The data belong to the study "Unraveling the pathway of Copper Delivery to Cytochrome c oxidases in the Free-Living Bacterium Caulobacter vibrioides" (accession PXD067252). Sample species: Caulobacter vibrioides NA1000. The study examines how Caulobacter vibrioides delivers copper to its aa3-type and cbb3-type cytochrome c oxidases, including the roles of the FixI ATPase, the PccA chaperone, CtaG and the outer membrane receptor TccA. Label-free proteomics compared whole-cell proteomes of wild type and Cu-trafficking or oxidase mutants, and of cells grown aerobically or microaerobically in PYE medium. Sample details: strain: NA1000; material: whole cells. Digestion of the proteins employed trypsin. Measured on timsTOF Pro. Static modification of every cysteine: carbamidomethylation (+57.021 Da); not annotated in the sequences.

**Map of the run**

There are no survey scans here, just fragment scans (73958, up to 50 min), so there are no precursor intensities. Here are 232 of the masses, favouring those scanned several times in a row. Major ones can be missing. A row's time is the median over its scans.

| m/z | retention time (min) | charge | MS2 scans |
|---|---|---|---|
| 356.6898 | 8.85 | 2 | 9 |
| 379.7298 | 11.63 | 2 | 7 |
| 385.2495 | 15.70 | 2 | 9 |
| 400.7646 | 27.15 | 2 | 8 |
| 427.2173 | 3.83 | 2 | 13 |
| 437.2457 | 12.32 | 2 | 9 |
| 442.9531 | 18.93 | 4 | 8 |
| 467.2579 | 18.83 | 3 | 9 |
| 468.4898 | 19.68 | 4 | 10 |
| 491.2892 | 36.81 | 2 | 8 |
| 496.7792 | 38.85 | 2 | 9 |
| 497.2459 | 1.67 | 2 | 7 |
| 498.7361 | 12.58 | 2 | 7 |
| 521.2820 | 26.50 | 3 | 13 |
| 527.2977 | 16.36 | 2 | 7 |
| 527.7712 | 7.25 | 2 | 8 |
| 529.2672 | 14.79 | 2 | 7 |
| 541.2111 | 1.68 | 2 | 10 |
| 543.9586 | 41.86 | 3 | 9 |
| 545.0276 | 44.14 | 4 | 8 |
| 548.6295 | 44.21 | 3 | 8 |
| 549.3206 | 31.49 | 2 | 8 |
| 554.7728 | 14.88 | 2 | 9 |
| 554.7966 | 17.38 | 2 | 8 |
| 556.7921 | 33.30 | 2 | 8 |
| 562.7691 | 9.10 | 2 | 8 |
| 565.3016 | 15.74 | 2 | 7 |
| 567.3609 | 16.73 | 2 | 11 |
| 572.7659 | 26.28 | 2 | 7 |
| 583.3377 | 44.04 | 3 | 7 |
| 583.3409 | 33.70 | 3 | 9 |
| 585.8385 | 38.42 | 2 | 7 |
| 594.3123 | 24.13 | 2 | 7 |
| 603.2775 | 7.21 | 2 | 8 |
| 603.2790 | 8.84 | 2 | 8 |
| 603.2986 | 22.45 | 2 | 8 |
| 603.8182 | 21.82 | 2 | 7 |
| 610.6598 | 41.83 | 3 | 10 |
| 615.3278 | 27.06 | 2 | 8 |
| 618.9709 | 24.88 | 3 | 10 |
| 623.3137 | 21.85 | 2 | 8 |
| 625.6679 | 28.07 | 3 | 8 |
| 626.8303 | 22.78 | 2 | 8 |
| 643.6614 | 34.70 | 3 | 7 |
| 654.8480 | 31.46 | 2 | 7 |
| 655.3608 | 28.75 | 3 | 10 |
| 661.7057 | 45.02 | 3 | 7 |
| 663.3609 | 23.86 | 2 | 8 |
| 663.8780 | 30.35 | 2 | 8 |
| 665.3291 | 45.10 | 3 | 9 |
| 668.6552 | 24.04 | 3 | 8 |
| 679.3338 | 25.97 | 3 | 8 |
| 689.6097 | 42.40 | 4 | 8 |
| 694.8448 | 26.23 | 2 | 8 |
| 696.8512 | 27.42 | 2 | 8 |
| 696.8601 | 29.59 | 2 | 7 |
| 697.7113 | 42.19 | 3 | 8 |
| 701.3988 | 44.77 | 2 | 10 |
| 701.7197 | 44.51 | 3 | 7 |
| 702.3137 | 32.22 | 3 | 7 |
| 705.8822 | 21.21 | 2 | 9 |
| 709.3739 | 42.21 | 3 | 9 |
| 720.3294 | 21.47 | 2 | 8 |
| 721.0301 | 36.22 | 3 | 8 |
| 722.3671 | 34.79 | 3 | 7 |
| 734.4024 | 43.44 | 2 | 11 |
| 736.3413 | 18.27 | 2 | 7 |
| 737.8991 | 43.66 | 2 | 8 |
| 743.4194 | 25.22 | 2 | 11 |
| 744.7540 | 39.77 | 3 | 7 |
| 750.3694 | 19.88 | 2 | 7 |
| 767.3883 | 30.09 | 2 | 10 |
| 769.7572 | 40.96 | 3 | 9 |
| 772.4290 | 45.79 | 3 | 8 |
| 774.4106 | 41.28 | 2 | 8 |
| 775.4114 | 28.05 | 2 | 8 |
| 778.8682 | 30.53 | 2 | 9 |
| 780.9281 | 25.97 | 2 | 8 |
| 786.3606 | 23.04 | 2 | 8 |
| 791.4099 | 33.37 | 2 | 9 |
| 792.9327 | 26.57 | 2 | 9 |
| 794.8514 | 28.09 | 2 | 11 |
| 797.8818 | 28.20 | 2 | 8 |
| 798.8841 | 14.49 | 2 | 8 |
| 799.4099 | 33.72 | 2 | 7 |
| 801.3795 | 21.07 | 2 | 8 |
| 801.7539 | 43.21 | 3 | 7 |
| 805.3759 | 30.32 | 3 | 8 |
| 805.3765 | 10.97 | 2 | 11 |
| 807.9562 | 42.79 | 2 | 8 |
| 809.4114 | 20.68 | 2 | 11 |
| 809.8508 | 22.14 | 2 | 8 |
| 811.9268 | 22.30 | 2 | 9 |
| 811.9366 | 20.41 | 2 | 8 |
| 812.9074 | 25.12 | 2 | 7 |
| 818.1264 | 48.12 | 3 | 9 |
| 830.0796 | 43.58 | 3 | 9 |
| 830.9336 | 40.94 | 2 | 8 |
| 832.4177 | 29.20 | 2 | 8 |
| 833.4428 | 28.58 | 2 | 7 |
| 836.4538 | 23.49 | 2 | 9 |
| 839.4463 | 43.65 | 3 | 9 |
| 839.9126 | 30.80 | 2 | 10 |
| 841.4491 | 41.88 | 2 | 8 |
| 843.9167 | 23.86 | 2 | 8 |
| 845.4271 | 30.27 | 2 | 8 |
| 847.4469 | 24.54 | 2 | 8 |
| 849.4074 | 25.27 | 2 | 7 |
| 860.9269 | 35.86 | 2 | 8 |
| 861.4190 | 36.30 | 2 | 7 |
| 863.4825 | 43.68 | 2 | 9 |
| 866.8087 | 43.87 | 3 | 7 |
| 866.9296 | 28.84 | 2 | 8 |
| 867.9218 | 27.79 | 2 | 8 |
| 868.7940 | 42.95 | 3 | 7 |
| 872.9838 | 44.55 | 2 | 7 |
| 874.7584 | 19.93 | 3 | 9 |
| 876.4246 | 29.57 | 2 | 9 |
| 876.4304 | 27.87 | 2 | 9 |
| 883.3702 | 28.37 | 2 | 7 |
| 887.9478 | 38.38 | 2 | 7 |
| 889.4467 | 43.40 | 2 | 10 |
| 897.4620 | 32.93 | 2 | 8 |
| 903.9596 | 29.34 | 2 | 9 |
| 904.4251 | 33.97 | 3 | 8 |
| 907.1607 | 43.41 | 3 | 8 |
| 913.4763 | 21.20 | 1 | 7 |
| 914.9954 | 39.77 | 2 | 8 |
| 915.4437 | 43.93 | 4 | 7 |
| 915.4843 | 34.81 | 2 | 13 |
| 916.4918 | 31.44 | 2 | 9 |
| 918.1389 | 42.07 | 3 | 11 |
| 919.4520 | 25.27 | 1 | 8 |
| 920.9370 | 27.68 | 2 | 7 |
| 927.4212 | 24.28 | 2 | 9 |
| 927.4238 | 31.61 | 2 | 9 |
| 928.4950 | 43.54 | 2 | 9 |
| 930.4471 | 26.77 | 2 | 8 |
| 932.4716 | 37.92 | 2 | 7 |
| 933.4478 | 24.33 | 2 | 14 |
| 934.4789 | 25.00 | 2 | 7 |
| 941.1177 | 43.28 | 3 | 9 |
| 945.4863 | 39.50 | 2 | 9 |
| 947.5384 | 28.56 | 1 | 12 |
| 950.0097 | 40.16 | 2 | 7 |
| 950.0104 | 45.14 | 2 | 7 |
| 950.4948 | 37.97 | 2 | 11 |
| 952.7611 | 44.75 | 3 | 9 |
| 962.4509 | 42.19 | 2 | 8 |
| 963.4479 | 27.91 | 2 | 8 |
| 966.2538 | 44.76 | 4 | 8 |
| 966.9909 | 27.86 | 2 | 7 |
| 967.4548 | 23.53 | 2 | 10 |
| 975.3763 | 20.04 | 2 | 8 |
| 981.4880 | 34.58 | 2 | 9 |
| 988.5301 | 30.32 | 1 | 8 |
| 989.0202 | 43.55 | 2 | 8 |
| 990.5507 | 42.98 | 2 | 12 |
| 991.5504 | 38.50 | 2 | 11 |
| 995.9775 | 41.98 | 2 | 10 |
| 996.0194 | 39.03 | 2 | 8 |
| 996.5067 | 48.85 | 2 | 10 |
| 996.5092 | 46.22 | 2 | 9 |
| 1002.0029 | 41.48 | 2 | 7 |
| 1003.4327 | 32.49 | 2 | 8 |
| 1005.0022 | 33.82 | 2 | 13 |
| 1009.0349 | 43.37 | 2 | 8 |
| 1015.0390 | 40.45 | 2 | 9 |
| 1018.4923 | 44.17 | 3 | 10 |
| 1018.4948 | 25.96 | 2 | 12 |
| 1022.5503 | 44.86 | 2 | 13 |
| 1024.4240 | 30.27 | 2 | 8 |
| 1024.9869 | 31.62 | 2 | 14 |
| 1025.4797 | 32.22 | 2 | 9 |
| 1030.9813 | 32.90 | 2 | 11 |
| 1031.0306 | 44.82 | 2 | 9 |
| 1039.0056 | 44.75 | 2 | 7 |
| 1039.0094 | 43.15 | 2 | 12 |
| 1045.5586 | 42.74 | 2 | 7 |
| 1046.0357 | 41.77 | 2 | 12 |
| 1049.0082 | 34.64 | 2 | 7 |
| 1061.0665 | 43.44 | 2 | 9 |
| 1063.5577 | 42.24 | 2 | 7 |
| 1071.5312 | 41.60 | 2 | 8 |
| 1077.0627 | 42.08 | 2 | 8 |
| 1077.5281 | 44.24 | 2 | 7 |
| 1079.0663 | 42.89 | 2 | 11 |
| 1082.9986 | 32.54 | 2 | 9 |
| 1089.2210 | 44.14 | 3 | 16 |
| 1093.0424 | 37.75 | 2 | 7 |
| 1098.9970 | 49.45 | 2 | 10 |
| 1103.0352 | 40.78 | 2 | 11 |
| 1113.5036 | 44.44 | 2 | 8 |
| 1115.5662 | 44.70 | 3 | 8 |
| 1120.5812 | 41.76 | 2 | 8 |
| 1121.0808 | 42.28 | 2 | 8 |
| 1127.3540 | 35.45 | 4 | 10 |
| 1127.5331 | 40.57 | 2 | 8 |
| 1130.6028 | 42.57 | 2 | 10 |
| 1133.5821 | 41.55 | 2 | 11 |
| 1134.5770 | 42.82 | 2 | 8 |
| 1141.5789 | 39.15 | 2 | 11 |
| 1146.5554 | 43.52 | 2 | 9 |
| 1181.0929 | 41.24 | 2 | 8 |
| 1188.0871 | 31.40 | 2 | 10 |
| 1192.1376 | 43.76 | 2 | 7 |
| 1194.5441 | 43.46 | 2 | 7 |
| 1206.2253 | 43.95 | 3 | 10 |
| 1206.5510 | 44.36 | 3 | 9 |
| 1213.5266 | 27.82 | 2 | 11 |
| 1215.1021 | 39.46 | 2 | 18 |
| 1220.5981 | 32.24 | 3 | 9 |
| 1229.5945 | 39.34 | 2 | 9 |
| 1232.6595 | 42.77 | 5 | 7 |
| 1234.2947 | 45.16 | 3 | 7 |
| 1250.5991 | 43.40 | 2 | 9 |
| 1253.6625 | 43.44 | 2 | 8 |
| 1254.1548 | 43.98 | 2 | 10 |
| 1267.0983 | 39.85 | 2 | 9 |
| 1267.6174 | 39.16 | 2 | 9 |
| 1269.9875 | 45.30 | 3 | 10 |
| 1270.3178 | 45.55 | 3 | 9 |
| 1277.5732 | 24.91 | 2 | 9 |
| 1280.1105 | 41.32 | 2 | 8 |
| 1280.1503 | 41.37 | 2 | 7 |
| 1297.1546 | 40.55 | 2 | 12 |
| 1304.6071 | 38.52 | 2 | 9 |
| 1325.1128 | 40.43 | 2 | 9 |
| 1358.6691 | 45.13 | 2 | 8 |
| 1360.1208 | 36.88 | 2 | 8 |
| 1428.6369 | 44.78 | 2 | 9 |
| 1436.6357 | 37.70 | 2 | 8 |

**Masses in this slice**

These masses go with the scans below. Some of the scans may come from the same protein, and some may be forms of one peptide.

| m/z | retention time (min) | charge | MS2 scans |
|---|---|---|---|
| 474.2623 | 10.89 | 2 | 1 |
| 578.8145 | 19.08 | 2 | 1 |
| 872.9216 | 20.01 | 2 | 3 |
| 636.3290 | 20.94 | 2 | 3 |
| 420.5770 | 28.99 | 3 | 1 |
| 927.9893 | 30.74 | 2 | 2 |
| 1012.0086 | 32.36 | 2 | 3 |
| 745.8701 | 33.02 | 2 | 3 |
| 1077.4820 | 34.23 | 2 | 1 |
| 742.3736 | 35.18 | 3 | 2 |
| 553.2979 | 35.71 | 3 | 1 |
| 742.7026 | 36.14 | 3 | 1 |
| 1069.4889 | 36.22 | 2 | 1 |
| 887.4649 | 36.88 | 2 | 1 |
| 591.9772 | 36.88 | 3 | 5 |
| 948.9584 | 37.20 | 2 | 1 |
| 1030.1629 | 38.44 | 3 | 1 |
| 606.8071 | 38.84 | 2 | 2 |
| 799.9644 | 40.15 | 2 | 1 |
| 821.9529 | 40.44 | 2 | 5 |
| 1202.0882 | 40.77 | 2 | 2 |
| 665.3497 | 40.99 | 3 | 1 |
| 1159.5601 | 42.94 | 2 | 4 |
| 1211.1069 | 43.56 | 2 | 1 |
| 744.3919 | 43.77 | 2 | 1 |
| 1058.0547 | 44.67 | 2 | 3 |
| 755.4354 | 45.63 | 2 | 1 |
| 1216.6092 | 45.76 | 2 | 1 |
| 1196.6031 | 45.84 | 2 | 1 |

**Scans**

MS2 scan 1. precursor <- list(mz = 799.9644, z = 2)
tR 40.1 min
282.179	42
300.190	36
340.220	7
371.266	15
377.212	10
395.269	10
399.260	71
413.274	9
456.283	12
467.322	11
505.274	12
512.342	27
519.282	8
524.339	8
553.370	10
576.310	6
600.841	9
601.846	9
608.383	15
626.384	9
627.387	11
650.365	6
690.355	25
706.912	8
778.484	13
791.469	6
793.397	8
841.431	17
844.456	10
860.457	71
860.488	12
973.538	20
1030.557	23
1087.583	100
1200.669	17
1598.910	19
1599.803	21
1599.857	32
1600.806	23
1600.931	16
Labelled peaks: {"377.212": "y3", "505.274": "y4", "576.310": "y5", "690.355": "y6", "860.457": "y8", "973.538": "y9", "1030.557": "y10", "1087.583": "y11", "1200.669": "y12", "600.841": "y12^2+", "650.365": "y13^2+", "706.912": "y14^2+", "300.190": "b3", "399.260": "b4", "512.342": "b5", "626.384": "b7", "282.179": "b3-18", "608.383": "b7-18", "778.484": "b9-18", "371.266": "a4", "1598.910": "prec", "413.274": "int(SIVI)"}
Call: VSIVIGGLGLNAQTTR
Est. probability: 99%
From: Polysaccharide deacetylase cpaM (cpaM, A0A0H3CCI5)

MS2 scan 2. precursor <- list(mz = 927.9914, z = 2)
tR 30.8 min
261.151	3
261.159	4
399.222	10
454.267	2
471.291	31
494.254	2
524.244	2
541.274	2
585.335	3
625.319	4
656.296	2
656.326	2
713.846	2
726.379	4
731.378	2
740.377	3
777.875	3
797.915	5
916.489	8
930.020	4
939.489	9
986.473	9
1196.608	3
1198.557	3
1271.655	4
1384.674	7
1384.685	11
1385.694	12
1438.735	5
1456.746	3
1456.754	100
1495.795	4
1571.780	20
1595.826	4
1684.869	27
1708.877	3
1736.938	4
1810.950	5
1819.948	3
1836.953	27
Labelled peaks: {"261.159": "y2", "471.291": "y4", "585.335": "y5", "916.489": "y8", "1456.754": "y13", "1571.780": "y14", "1684.869": "y15", "399.222": "b4", "625.319": "b6", "939.489": "b9", "1384.685": "b13", "797.915": "b15^2+", "1708.877": "b16", "454.267": "y4-17", "731.378": "y6-17", "1438.735": "y13-18", "777.875": "y14-17^2+", "541.274": "int(PETGR)", "1385.694": "b13 isotope"}
Call: AVIDPETGRPAYNPLNK
Est. probability: 99%
From: Uncharacterized protein (CCNA_00594, A0A0H3C660)

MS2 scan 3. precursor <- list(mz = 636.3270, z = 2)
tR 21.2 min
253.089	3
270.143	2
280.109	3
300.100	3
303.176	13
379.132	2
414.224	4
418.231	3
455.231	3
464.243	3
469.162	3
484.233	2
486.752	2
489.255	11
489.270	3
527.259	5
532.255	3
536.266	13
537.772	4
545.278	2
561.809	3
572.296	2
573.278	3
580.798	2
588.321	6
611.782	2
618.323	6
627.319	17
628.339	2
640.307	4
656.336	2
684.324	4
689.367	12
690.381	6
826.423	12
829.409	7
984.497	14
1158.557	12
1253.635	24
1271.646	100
Labelled peaks: {"303.176": "y3", "489.255": "y4", "588.321": "y5", "689.367": "y6", "826.423": "y7", "464.243": "y8^2+", "984.497": "y9", "536.266": "y10^2+", "1158.557": "y11", "684.324": "b7", "455.231": "y8-18^2+", "484.233": "y9-17^2+", "527.259": "y10-18^2+", "270.143": "b3-18", "656.336": "a7", "627.319": "prec-18^2+", "1271.646": "prec"}
Call: LSSGTHTVWAGR
Est. probability: 99%
From: Dioxygenase (CCNA_00815, A0A0H3C6L9)

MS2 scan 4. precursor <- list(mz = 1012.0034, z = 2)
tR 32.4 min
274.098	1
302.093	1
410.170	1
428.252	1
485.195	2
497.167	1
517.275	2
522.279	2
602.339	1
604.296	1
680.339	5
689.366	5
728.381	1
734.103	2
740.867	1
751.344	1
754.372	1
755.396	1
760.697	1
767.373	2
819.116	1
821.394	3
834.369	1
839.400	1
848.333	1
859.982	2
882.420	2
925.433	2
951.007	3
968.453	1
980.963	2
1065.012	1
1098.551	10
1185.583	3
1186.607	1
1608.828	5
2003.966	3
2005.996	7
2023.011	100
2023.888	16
Labelled peaks: {"689.366": "y6", "1098.551": "y10", "1185.583": "y11", "517.275": "b4", "680.339": "b5", "767.373": "b6", "925.433": "b8", "882.420": "y16-18^2+", "821.394": "b7-17"}
Call: LQQFYSASPPNTPANPYK
Est. probability: 90%
From: Uncharacterized protein (CCNA_00594, A0A0H3C660)

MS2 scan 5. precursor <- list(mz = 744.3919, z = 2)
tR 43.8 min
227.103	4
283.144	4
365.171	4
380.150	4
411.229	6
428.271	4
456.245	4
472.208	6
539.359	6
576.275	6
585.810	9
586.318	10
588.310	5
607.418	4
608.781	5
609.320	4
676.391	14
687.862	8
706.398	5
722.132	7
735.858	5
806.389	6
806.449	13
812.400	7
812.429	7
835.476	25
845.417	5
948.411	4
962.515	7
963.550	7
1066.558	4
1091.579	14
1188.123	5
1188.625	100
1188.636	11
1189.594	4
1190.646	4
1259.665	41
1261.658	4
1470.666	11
Labelled peaks: {"806.449": "y6", "962.515": "y8", "1091.579": "y9", "1188.625": "y10", "1259.665": "y11", "585.810": "y10-18^2+", "227.103": "int(PE)"}
Call: DLAPEGVEIEIFR
Est. probability: 90%
From: NADPH-dependent FMN reductase family protein (CCNA_01605, A0A0H3C714)

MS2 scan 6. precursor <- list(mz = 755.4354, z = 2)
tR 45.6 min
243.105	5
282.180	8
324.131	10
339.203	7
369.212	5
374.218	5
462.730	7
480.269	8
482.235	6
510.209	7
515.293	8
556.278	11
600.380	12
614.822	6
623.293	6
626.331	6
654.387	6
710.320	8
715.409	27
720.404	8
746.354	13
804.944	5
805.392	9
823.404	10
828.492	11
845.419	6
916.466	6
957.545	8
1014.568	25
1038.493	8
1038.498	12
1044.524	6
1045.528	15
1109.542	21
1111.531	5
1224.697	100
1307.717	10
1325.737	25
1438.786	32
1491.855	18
Labelled peaks: {"374.218": "y3", "600.380": "y5", "715.409": "y6", "828.492": "y7", "957.545": "y8", "1014.568": "y9", "1224.697": "y11", "1325.737": "y12", "1307.717": "y12-18", "369.212": "int(TPLG)"}
Call: LATPLGEIDLLAQR
Est. probability: 99%
From: UPF0102 protein CCNA_00142 (CCNA_00142, B8GXN3)

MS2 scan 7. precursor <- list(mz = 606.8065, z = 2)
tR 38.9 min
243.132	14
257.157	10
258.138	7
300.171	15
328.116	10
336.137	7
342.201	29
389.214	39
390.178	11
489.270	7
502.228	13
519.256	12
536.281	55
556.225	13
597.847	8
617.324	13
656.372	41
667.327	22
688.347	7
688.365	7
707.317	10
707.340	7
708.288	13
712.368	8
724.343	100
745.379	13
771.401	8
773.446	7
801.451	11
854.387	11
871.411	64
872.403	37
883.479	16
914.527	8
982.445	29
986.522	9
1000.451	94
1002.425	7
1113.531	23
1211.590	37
Labelled peaks: {"389.214": "y3", "536.281": "y4", "667.327": "y5", "724.343": "y6", "871.411": "y7", "1000.451": "y8", "1113.531": "y9", "342.201": "b3", "489.270": "b4", "519.256": "y4-17", "707.317": "y6-17", "854.387": "y7-17", "982.445": "y8-18", "243.132": "int(LE)", "336.137": "int(FGM)", "390.178": "int(FNQ)"}
Call: VLEFGMFNQK
Est. probability: 99%
From: Dioxygenase (CCNA_00815, A0A0H3C6L9)

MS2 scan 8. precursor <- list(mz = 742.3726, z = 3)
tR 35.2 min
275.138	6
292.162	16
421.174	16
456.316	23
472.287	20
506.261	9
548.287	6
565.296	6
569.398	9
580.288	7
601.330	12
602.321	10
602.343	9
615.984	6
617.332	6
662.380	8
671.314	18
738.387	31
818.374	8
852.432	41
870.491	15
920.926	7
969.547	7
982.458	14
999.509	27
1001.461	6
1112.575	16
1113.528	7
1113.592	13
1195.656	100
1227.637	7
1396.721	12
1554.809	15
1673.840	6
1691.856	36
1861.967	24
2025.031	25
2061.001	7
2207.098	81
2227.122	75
Labelled peaks: {"472.287": "y4", "601.330": "y5", "738.387": "y6", "852.432": "y7", "999.509": "y8", "1112.575": "y9", "1396.721": "y12", "1554.809": "y14", "1691.856": "y15", "1861.967": "y17", "2025.031": "y18", "421.174": "b4", "671.314": "b6", "1113.528": "b11", "920.926": "b17^2+", "292.162": "y5-18^2+", "982.458": "y8-17", "548.287": "y9-17^2+", "1673.840": "y15-18"}
Call: EAYGIHASNGILFNHESPLR
Est. probability: 99%
From: GDP-mannose 4,6-dehydratase (gmd, A0A0H3C5Y5)

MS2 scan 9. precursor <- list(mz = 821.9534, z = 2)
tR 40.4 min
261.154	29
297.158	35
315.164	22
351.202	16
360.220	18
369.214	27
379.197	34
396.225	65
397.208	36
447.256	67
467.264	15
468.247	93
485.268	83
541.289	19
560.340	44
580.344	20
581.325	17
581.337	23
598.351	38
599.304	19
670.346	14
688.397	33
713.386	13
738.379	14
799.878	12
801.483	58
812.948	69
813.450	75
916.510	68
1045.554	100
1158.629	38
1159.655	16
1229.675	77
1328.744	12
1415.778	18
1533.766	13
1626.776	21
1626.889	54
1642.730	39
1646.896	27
Labelled peaks: {"261.154": "y3", "360.220": "y4", "447.256": "y5", "560.340": "y6", "688.397": "y7", "801.483": "y8", "916.510": "y9", "1045.554": "y10", "1158.629": "y11", "1229.675": "y12", "1328.744": "y13", "1415.778": "y14", "315.164": "b3", "485.268": "b5", "598.351": "b6", "297.158": "b3-18", "396.225": "b4-18", "397.208": "b4-17", "467.264": "b5-18", "468.247": "b5-17", "580.344": "b6-18", "581.325": "b6-17", "812.948": "prec-18^2+", "813.450": "prec-17^2+"}
Call: QVSVALEDLQLSVGGK
Est. probability: 99%
From: Uncharacterized protein (CCNA_00594, A0A0H3C660)

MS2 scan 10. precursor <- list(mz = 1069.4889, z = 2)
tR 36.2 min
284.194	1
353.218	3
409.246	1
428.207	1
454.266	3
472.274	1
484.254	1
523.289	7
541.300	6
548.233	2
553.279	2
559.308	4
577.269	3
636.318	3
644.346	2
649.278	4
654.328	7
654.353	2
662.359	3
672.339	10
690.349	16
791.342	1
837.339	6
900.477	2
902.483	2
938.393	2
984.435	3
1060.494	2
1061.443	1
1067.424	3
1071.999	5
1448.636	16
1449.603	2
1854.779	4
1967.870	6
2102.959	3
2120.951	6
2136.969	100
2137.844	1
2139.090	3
Labelled peaks: {"548.233": "y4", "649.278": "y5", "837.339": "y7", "938.393": "y8", "1067.424": "y9", "1448.636": "y13", "1854.779": "y17", "1967.870": "y18", "984.435": "y18^2+", "284.194": "b3", "472.274": "b5", "559.308": "b6", "690.349": "b7", "900.477": "b9", "353.218": "b4-18", "454.266": "b5-18", "541.300": "b6-18", "672.339": "b7-18", "1060.494": "prec-18^2+"}
Call: AVLSTSMPLGNETGMTDEER
Est. probability: 99%
From: Cytochrome c domain membrane protein (CCNA_02690, A0A0H3C9R9)

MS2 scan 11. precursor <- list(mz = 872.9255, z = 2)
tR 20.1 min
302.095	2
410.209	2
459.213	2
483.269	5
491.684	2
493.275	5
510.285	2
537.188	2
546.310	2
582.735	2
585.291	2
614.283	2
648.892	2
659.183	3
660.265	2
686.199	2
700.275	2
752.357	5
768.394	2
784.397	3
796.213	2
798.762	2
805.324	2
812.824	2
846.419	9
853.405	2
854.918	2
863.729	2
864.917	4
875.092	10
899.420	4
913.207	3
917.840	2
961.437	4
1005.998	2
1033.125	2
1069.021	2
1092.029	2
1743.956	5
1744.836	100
Labelled peaks: {"483.269": "y4", "846.419": "y7", "961.437": "y8", "493.275": "b4", "784.397": "b6", "899.420": "b7", "1744.836": "prec"}
Call: IEHIYQDPHEPNPR
Est. probability: 90%
From: GDP-mannose 4,6-dehydratase (gmd, A0A0H3C5Y5)

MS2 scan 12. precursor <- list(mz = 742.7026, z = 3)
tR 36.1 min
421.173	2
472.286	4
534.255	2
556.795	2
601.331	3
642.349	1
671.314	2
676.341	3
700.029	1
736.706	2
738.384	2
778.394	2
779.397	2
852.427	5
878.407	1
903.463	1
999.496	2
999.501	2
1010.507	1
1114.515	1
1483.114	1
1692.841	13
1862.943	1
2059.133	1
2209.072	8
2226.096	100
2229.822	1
Compared with scan 8, the neutral mass is about 0.99 Da heavier. Shared peaks include scan 8's b4, b6, y4, y5, y6, y7 and y8. Moved by the same mass: scan 8's b11 to 1114.515, y15 to 1692.841, y17 to 1862.943.
Labelled peaks: {"472.286": "y4", "601.331": "y5", "738.384": "y6", "852.427": "y7", "999.501": "y8", "556.795": "y9^2+", "778.394": "y14^2+", "1692.841": "y15", "903.463": "y16^2+", "1862.943": "y17", "421.173": "b4", "534.255": "b5", "671.314": "b6", "1114.515": "b11", "736.706": "prec-18^3+", "2226.096": "prec"}
Call: EAYGIHASN(+0.98)GILFNHESPLR
Est. probability: 80%
From: GDP-mannose 4,6-dehydratase (gmd, A0A0H3C5Y5), if the peptide is right

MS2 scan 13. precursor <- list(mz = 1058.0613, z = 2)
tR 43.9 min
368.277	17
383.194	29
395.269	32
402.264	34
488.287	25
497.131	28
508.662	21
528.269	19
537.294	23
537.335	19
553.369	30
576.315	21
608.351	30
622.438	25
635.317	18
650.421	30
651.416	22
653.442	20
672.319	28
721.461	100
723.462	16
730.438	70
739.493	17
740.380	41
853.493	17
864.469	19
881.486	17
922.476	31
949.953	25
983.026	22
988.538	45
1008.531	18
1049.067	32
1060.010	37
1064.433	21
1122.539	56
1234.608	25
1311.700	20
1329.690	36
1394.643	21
Labelled peaks: {"402.264": "y4", "730.438": "y8", "1008.531": "y10", "1234.608": "y12", "1394.643": "y13", "537.335": "b6", "650.421": "b7", "721.461": "b8", "881.486": "b9", "853.493": "a9", "1049.067": "prec-18^2+"}
Call: AAPALLIACPEYN(+0.98)GGLTAALK
Est. probability: 90%
From: NADPH-dependent FMN reductase family protein (CCNA_01605, A0A0H3C714)

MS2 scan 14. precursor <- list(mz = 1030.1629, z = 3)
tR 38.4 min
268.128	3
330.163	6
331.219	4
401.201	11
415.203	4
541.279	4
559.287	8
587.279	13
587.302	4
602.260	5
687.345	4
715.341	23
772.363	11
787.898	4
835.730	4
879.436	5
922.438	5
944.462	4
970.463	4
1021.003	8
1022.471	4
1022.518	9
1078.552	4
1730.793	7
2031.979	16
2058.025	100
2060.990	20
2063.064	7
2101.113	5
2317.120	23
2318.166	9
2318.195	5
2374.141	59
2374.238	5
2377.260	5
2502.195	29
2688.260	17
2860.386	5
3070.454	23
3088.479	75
Labelled peaks: {"331.219": "y2", "2031.979": "y22", "2317.120": "y25", "2374.141": "y26", "2502.195": "y27", "2688.260": "y28", "2860.386": "y30", "330.163": "b3", "401.201": "b4", "587.279": "b5", "715.341": "b6", "772.363": "b7", "970.463": "b9", "559.287": "a5", "687.345": "a6", "3088.479": "prec"}
Call: IDTAWQGPTSGMAGAAAGVGTVALSGEGEDRR
Est. probability: 90%
From: Uncharacterized protein (CCNA_01049, A0A0H3C8I3)

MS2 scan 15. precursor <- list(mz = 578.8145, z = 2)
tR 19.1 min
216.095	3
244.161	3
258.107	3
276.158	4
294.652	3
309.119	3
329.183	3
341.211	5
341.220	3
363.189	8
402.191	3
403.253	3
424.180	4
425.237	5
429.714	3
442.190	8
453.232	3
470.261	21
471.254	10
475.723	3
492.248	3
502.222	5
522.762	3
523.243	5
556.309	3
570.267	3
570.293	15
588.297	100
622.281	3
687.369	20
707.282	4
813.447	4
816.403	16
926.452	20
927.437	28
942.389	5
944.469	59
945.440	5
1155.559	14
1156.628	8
Labelled peaks: {"276.158": "y2", "363.189": "y3", "588.297": "y5", "294.652": "y5^2+", "687.369": "y6", "816.403": "y7", "944.469": "y8", "341.220": "b3", "470.261": "b4", "926.452": "y8-18", "927.437": "y8-17", "453.232": "b4-17", "570.293": "prec-17^2+", "1156.628": "prec", "258.107": "int(QE)", "442.190": "int(PQSE)"}
Call: LVQEVPQSEK
Est. probability: 99%
From: GDP-mannose 4,6-dehydratase (gmd, A0A0H3C5Y5)

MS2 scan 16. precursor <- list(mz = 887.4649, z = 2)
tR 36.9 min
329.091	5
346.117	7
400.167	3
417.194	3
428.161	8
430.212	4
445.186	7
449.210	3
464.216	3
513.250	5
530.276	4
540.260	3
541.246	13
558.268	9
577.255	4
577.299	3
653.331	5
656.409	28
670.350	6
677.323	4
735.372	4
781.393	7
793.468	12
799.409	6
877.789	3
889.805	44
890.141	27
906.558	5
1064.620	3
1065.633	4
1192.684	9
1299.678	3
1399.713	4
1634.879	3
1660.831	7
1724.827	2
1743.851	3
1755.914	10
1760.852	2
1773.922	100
Labelled peaks: {"464.216": "y4", "577.299": "y5", "735.372": "y7", "1299.678": "y13", "1660.831": "y16", "1773.922": "prec"}
Call: LPYTHSGVLASALAMDK
Est. probability: 90%
From: D-alanine--D-alanine ligase (ddl, Q9A5A9)

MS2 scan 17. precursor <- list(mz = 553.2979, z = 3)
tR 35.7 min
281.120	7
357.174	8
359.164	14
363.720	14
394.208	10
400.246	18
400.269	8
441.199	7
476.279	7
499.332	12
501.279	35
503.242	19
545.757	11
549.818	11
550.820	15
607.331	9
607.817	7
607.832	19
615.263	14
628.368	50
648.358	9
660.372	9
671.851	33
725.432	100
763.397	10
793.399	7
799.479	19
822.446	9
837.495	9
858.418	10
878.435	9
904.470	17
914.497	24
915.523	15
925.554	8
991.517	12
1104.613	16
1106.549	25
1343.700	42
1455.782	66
Labelled peaks: {"501.279": "y4", "799.479": "y7", "400.246": "y7^2+", "549.818": "y10^2+", "607.331": "y11^2+", "671.851": "y12^2+", "1455.782": "y13"}
Call: TTIEDALDAVKPTQR
Est. probability: 99%
From: UPF0102 protein CCNA_00142 (CCNA_00142, B8GXN3)

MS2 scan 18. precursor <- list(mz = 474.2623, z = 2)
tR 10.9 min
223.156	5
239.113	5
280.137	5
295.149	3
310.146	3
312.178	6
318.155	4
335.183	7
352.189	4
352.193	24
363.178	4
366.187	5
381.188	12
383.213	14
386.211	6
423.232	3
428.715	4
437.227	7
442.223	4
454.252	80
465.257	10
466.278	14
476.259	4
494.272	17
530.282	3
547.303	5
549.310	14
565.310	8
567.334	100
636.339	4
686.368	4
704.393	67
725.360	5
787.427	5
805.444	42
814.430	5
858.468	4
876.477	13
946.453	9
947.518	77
Labelled peaks: {"312.178": "y2", "383.213": "y3", "454.252": "y4", "567.334": "y5", "704.393": "y6", "805.444": "y7", "876.477": "y8", "381.188": "b4", "494.272": "b5", "565.310": "b6", "636.339": "b7", "295.149": "y2-17", "366.187": "y3-17", "437.227": "y4-17", "787.427": "y7-18", "858.468": "y8-18", "363.178": "b4-18", "476.259": "b5-18", "547.303": "b6-18", "466.278": "a5", "465.257": "prec-18^2+", "947.518": "prec", "239.113": "int(TH)", "423.232": "int(ATHL)"}
Call: AATHLAAHR
Est. probability: 99%
From: UPF0102 protein CCNA_00142 (CCNA_00142, B8GXN3)

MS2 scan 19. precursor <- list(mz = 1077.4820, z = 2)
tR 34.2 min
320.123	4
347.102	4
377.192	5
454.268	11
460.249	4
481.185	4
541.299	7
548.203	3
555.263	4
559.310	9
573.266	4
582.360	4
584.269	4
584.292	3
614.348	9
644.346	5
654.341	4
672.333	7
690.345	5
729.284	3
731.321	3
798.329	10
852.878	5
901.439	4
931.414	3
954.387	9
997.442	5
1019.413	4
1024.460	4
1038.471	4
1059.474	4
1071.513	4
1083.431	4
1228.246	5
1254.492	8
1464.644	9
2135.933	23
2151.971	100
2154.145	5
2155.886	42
Compared with scan 10, this peptide measures about 15.99 Da heavier. The peaks in common include that scan's b6 and b7. Moved by the same mass: that scan's y8 to 954.387, y9 to 1083.431, y13 to 1464.644.
Labelled peaks: {"954.387": "y8", "1083.431": "y9", "1254.492": "y11", "1464.644": "y13", "559.310": "b6", "690.345": "b7", "454.268": "b5-18", "541.299": "b6-18", "672.333": "b7-18"}
Call: AVLSTSMPLGNETGM(+15.99)TDEER
Est. probability: 90%
From: Cytochrome c domain membrane protein (CCNA_02690, A0A0H3C9R9)

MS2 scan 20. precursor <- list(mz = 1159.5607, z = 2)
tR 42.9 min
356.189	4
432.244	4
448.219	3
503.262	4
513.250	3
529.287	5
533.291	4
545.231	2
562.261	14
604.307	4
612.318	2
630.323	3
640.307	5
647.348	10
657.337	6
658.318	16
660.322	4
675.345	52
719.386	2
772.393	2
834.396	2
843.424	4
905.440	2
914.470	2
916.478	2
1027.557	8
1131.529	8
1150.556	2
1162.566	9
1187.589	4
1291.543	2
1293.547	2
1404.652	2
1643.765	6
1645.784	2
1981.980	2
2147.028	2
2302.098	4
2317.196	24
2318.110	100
Labelled peaks: {"432.244": "y4", "533.291": "y5", "834.396": "y7", "905.440": "y8", "1131.529": "y10", "1291.543": "y11", "1404.652": "y12", "1643.765": "y15", "448.219": "b4", "562.261": "b5", "675.345": "b6", "772.393": "b7", "843.424": "b8", "914.470": "b9", "1027.557": "b10", "1187.589": "b11", "545.231": "b5-17", "657.337": "b6-18", "658.318": "b6-17", "647.348": "a6", "1150.556": "prec-18^2+", "2318.110": "prec", "356.189": "int(QNI)", "503.262": "int(FQNI)", "513.250": "int(PAALC)"}
Call: ATFQNIPAALCPEADWTGDLK
Est. probability: 99%
From: Uncharacterized protein (CCNA_00594, A0A0H3C660)

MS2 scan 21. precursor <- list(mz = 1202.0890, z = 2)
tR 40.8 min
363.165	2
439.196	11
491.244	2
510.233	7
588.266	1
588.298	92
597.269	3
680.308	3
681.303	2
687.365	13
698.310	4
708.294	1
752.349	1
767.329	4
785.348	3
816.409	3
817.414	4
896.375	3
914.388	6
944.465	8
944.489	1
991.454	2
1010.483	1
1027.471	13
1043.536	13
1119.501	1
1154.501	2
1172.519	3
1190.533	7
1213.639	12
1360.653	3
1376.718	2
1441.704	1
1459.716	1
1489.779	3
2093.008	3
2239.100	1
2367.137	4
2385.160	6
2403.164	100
Against scan 15, the neutral mass is about 1246.55 Da heavier. The peaks in common include that scan's y5, y6, y7 and y8.
Labelled peaks: {"491.244": "y4", "588.298": "y5", "687.365": "y6", "816.409": "y7", "944.465": "y8", "1043.536": "y9", "1213.639": "y11", "1489.779": "y13", "439.196": "b3", "510.233": "b4", "597.269": "b5", "698.310": "b6", "785.348": "b7", "914.388": "b8", "1027.471": "b9", "1190.533": "b10", "1459.716": "b13", "680.308": "b6-18", "767.329": "b7-18", "896.375": "b8-18", "1172.519": "b10-18", "1441.704": "b13-18", "2403.164": "prec", "363.165": "int(YQA)"}
Call: FYQASTSELYGLVQEVPQSEK
Est. probability: 99%
From: GDP-mannose 4,6-dehydratase (gmd, A0A0H3C5Y5)

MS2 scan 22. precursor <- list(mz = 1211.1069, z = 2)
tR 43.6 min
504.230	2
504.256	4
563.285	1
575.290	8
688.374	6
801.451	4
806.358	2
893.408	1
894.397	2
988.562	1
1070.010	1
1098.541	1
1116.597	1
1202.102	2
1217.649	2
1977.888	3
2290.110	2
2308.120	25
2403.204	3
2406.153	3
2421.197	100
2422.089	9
Labelled peaks: nothing assigned
Call: unknown

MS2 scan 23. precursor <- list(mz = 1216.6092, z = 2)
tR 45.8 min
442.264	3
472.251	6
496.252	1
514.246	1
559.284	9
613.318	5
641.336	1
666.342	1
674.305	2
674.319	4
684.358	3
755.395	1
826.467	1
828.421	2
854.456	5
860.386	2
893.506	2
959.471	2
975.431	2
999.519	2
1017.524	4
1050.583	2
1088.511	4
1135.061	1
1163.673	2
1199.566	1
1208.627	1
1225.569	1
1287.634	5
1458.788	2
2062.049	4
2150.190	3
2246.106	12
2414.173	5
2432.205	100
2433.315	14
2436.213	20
Labelled peaks: {"472.251": "y4", "559.284": "y5", "674.305": "y6", "860.386": "y7", "1287.634": "y11", "2246.106": "y20", "514.246": "b5", "613.318": "b6", "684.358": "b7", "854.456": "b9", "1017.524": "b10", "1458.788": "b14", "666.342": "b7-18", "999.519": "b10-18", "826.467": "a9", "2432.205": "prec"}
Call: VSPETVAGLYQSILNWDSPAER
Est. probability: 99%
From: Uncharacterized protein (CCNA_00594, A0A0H3C660)
Probable second peptide in the scan: GVQPLLDAVVDYLPSPVDIPPTK, 2+, precursor 1217.17. Ions: y4 442.264, b9 893.506, y10 1050.583, y11 1163.673

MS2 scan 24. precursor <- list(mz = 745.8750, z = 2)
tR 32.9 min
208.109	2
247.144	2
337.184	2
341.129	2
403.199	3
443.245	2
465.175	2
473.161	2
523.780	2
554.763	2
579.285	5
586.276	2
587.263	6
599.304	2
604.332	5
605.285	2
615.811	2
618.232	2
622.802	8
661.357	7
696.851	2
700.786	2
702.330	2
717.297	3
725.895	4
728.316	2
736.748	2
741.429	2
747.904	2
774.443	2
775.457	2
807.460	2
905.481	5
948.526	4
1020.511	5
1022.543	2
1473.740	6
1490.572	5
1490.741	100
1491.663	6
Labelled peaks: {"604.332": "y6", "661.357": "y7", "774.443": "y8", "905.481": "y9", "1020.511": "y10", "579.285": "y11^2+", "622.802": "y12^2+", "247.144": "b2", "717.297": "b6", "1490.741": "prec"}
Call: VFSHDMIGSALASR
Est. probability: 99%
From: UPF0178 protein CCNA_01273 (CCNA_01273, B8H4A1)

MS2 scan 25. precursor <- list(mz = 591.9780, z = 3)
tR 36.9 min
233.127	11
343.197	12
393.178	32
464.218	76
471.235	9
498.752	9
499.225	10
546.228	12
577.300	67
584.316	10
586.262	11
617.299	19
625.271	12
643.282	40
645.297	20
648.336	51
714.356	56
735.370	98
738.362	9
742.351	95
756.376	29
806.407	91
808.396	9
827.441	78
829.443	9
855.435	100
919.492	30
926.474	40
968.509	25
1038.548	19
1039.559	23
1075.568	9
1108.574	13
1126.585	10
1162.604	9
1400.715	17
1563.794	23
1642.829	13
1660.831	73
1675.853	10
Same neutral mass as scan 16, at another charge and at about the same time. Recurring here: that scan's y4, y5, y7 and y16.
Labelled peaks: {"393.178": "y3", "464.218": "y4", "577.300": "y5", "648.336": "y6", "735.370": "y7", "806.407": "y8", "919.492": "y9", "1075.568": "y11", "1162.604": "y12", "1400.715": "y14", "1563.794": "y15", "1660.831": "y16", "756.376": "b7", "855.435": "b8", "968.509": "b9", "1039.559": "b10", "1126.585": "b11", "1642.829": "y16-18", "738.362": "b7-18", "1108.574": "b11-18", "827.441": "a8", "343.197": "int(LASA)", "499.225": "int(PYTH)", "586.262": "int(PYTHS)", "643.282": "int(PYTHSG)"}
Call: LPYTHSGVLASALAMDK
Est. probability: 99%
From: D-alanine--D-alanine ligase (ddl, Q9A5A9)

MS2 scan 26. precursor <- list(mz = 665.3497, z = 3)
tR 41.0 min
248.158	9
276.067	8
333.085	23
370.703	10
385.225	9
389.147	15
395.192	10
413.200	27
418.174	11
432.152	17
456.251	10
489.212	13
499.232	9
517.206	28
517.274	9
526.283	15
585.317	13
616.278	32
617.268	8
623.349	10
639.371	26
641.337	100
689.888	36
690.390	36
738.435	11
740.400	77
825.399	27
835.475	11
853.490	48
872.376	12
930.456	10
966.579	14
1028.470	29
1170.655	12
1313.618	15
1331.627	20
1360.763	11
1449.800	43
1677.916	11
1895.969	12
Labelled peaks: {"248.158": "y2", "385.225": "y3", "456.251": "y4", "641.337": "y6", "740.400": "y7", "370.703": "y7^2+", "853.490": "y8", "966.579": "y9", "689.888": "y13^2+", "1449.800": "y14", "1677.916": "y16", "432.152": "b4", "616.278": "b6", "1028.470": "b10", "835.475": "y8-18", "1360.763": "y13-18", "333.085": "int(GCD)", "389.147": "int(CDL)", "413.200": "int(PLSD)", "526.283": "int(PLSDI)", "639.371": "int(PLSDIL)", "690.390": "y13^2+ isotope"}
Call: VGCDLAPLSDILVGQAHTK
Est. probability: 99%
From: NADPH-dependent FMN reductase family protein (CCNA_01605, A0A0H3C714)

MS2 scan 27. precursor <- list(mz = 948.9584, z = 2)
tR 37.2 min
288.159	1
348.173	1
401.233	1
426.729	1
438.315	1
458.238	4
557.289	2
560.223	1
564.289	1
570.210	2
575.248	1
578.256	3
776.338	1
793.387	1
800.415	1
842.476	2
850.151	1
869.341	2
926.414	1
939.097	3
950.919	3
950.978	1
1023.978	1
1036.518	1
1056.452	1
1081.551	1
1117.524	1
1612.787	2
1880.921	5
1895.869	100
Labelled peaks: {"458.238": "y4", "842.476": "y8", "348.173": "b3-18", "578.256": "b5-18"}
Call: HDLETGESWSIALPEGR
Est. probability: 60%
From: Dioxygenase (CCNA_00815, A0A0H3C6L9), if the peptide is right

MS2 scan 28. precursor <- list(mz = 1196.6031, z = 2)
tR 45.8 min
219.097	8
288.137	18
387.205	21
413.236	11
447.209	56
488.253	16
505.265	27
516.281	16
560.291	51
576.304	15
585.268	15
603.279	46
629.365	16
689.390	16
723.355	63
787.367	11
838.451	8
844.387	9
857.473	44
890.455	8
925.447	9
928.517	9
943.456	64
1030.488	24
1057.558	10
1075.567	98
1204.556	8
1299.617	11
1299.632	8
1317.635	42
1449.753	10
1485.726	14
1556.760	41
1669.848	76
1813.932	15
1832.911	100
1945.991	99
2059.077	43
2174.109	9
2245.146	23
Labelled peaks: {"219.097": "y2", "447.209": "y4", "560.291": "y5", "723.355": "y6", "1075.567": "y10", "1449.753": "y14", "288.137": "b3", "387.205": "b4", "488.253": "b5", "603.279": "b6", "787.367": "b8", "844.387": "b9", "943.456": "b10", "1030.488": "b11", "1204.556": "b13", "1317.635": "b14", "1485.726": "b16", "1556.760": "b17", "1669.848": "b18", "1832.911": "b19", "1945.991": "b20", "2059.077": "b21", "2174.109": "b22", "2245.146": "b23", "1057.558": "y10-18", "585.268": "b6-18", "925.447": "b10-18", "1299.632": "b14-18", "413.236": "int(ILDA)", "505.265": "int(YILD)", "516.281": "int(PAALY)", "629.365": "int(PAALYI)"}
Call: GVMVTDPSGVSSSLPAALYILDAE
Est. probability: 99%
From: Uncharacterized protein (CCNA_00594, A0A0H3C660)

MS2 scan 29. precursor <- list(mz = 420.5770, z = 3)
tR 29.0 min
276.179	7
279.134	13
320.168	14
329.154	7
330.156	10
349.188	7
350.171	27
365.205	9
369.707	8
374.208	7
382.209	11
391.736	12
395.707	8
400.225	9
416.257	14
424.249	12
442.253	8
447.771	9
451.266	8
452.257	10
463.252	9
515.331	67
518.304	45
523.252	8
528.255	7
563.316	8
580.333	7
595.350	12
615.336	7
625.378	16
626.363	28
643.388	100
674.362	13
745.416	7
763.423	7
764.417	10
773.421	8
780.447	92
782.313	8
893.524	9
Labelled peaks: nothing assigned
Call: not identified

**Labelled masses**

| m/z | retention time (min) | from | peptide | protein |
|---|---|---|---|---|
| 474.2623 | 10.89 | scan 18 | AATHLAAHR | CCNA_00142 |
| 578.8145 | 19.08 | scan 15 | LVQEVPQSEK | gmd |
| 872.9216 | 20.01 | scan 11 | IEHIYQDPHEPNPR | gmd |
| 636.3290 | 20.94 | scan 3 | LSSGTHTVWAGR | Dioxygenase (A0A0H3C6L9) |
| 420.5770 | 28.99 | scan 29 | not assigned | - |
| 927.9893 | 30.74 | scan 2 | AVIDPETGRPAYNPLNK | Uncharacterized protein (A0A0H3C660) |
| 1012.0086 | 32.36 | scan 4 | LQQFYSASPPNTPANPYK | Uncharacterized protein (A0A0H3C660) |
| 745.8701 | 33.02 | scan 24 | VFSHDMIGSALASR | CCNA_01273 |
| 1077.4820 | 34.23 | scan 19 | AVLSTSMPLGNETGM(+15.99)TDEER | Cytochrome c domain membrane protein (A0A0H3C9R9) |
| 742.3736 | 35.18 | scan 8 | EAYGIHASNGILFNHESPLR | gmd |
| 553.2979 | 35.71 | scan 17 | TTIEDALDAVKPTQR | CCNA_00142 |
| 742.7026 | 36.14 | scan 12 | EAYGIHASN(+0.98)GILFNHESPLR (uncertain) | gmd, if the peptide is right |
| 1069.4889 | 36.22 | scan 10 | AVLSTSMPLGNETGMTDEER | Cytochrome c domain membrane protein (A0A0H3C9R9) |
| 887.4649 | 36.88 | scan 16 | LPYTHSGVLASALAMDK | ddl |
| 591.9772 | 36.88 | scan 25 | LPYTHSGVLASALAMDK | ddl |
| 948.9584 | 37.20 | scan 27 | HDLETGESWSIALPEGR (uncertain) | Dioxygenase (A0A0H3C6L9), if the peptide is right |
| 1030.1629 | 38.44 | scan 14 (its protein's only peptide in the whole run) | IDTAWQGPTSGMAGAAAGVGTVALSGEGEDRR | Uncharacterized protein (A0A0H3C8I3) (rests on one peptide) |
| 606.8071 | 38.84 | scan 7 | VLEFGMFNQK | Dioxygenase (A0A0H3C6L9) |
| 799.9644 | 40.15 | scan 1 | VSIVIGGLGLNAQTTR | cpaM |
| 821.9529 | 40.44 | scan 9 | QVSVALEDLQLSVGGK | Uncharacterized protein (A0A0H3C660) |
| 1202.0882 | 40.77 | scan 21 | FYQASTSELYGLVQEVPQSEK | gmd |
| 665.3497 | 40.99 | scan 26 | VGCDLAPLSDILVGQAHTK | NADPH-dependent FMN reductase family protein (A0A0H3C714) |
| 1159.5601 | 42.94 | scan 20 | ATFQNIPAALCPEADWTGDLK | Uncharacterized protein (A0A0H3C660) |
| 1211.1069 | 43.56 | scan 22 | not assigned | - |
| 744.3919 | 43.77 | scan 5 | DLAPEGVEIEIFR | NADPH-dependent FMN reductase family protein (A0A0H3C714) |
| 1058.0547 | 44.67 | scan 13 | AAPALLIACPEYN(+0.98)GGLTAALK | NADPH-dependent FMN reductase family protein (A0A0H3C714) |
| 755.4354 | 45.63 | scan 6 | LATPLGEIDLLAQR | CCNA_00142 |
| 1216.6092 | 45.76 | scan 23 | VSPETVAGLYQSILNWDSPAER | Uncharacterized protein (A0A0H3C660) |
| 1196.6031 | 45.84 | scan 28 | GVMVTDPSGVSSSLPAALYILDAE | Uncharacterized protein (A0A0H3C660) |

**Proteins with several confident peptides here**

- Scans 2, 4, 9, 20, 23 and 28: 6 peptides of Uncharacterized protein (CCNA_00594, A0A0H3C660). These scans cover residues 79-96, 119-139, 185-239 and 583-606 of its 606 residues.
- Scans 3 and 7: 2 peptides of Dioxygenase (CCNA_00815, A0A0H3C6L9). These scans cover residues 360-369 and 467-478 of its 483 residues. Scan 27 may belong here too.
- Scans 5, 13 and 26: 3 peptides of NADPH-dependent FMN reductase family protein (CCNA_01605, A0A0H3C714). These scans cover residues 25-37, 66-86 and 131-149 of its 179 residues.
- Scans 6, 17 and 18: 3 peptides of UPF0102 protein CCNA_00142 (CCNA_00142, B8GXN3). These scans cover residues 40-53, 66-80 and 86-94 of its 125 residues.
- Scans 8, 11, 15 and 21: 4 peptides of GDP-mannose 4,6-dehydratase (gmd, A0A0H3C5Y5). These scans cover residues 49-62, 133-153 and 178-197 of its 358 residues. Scan 12 may belong here too.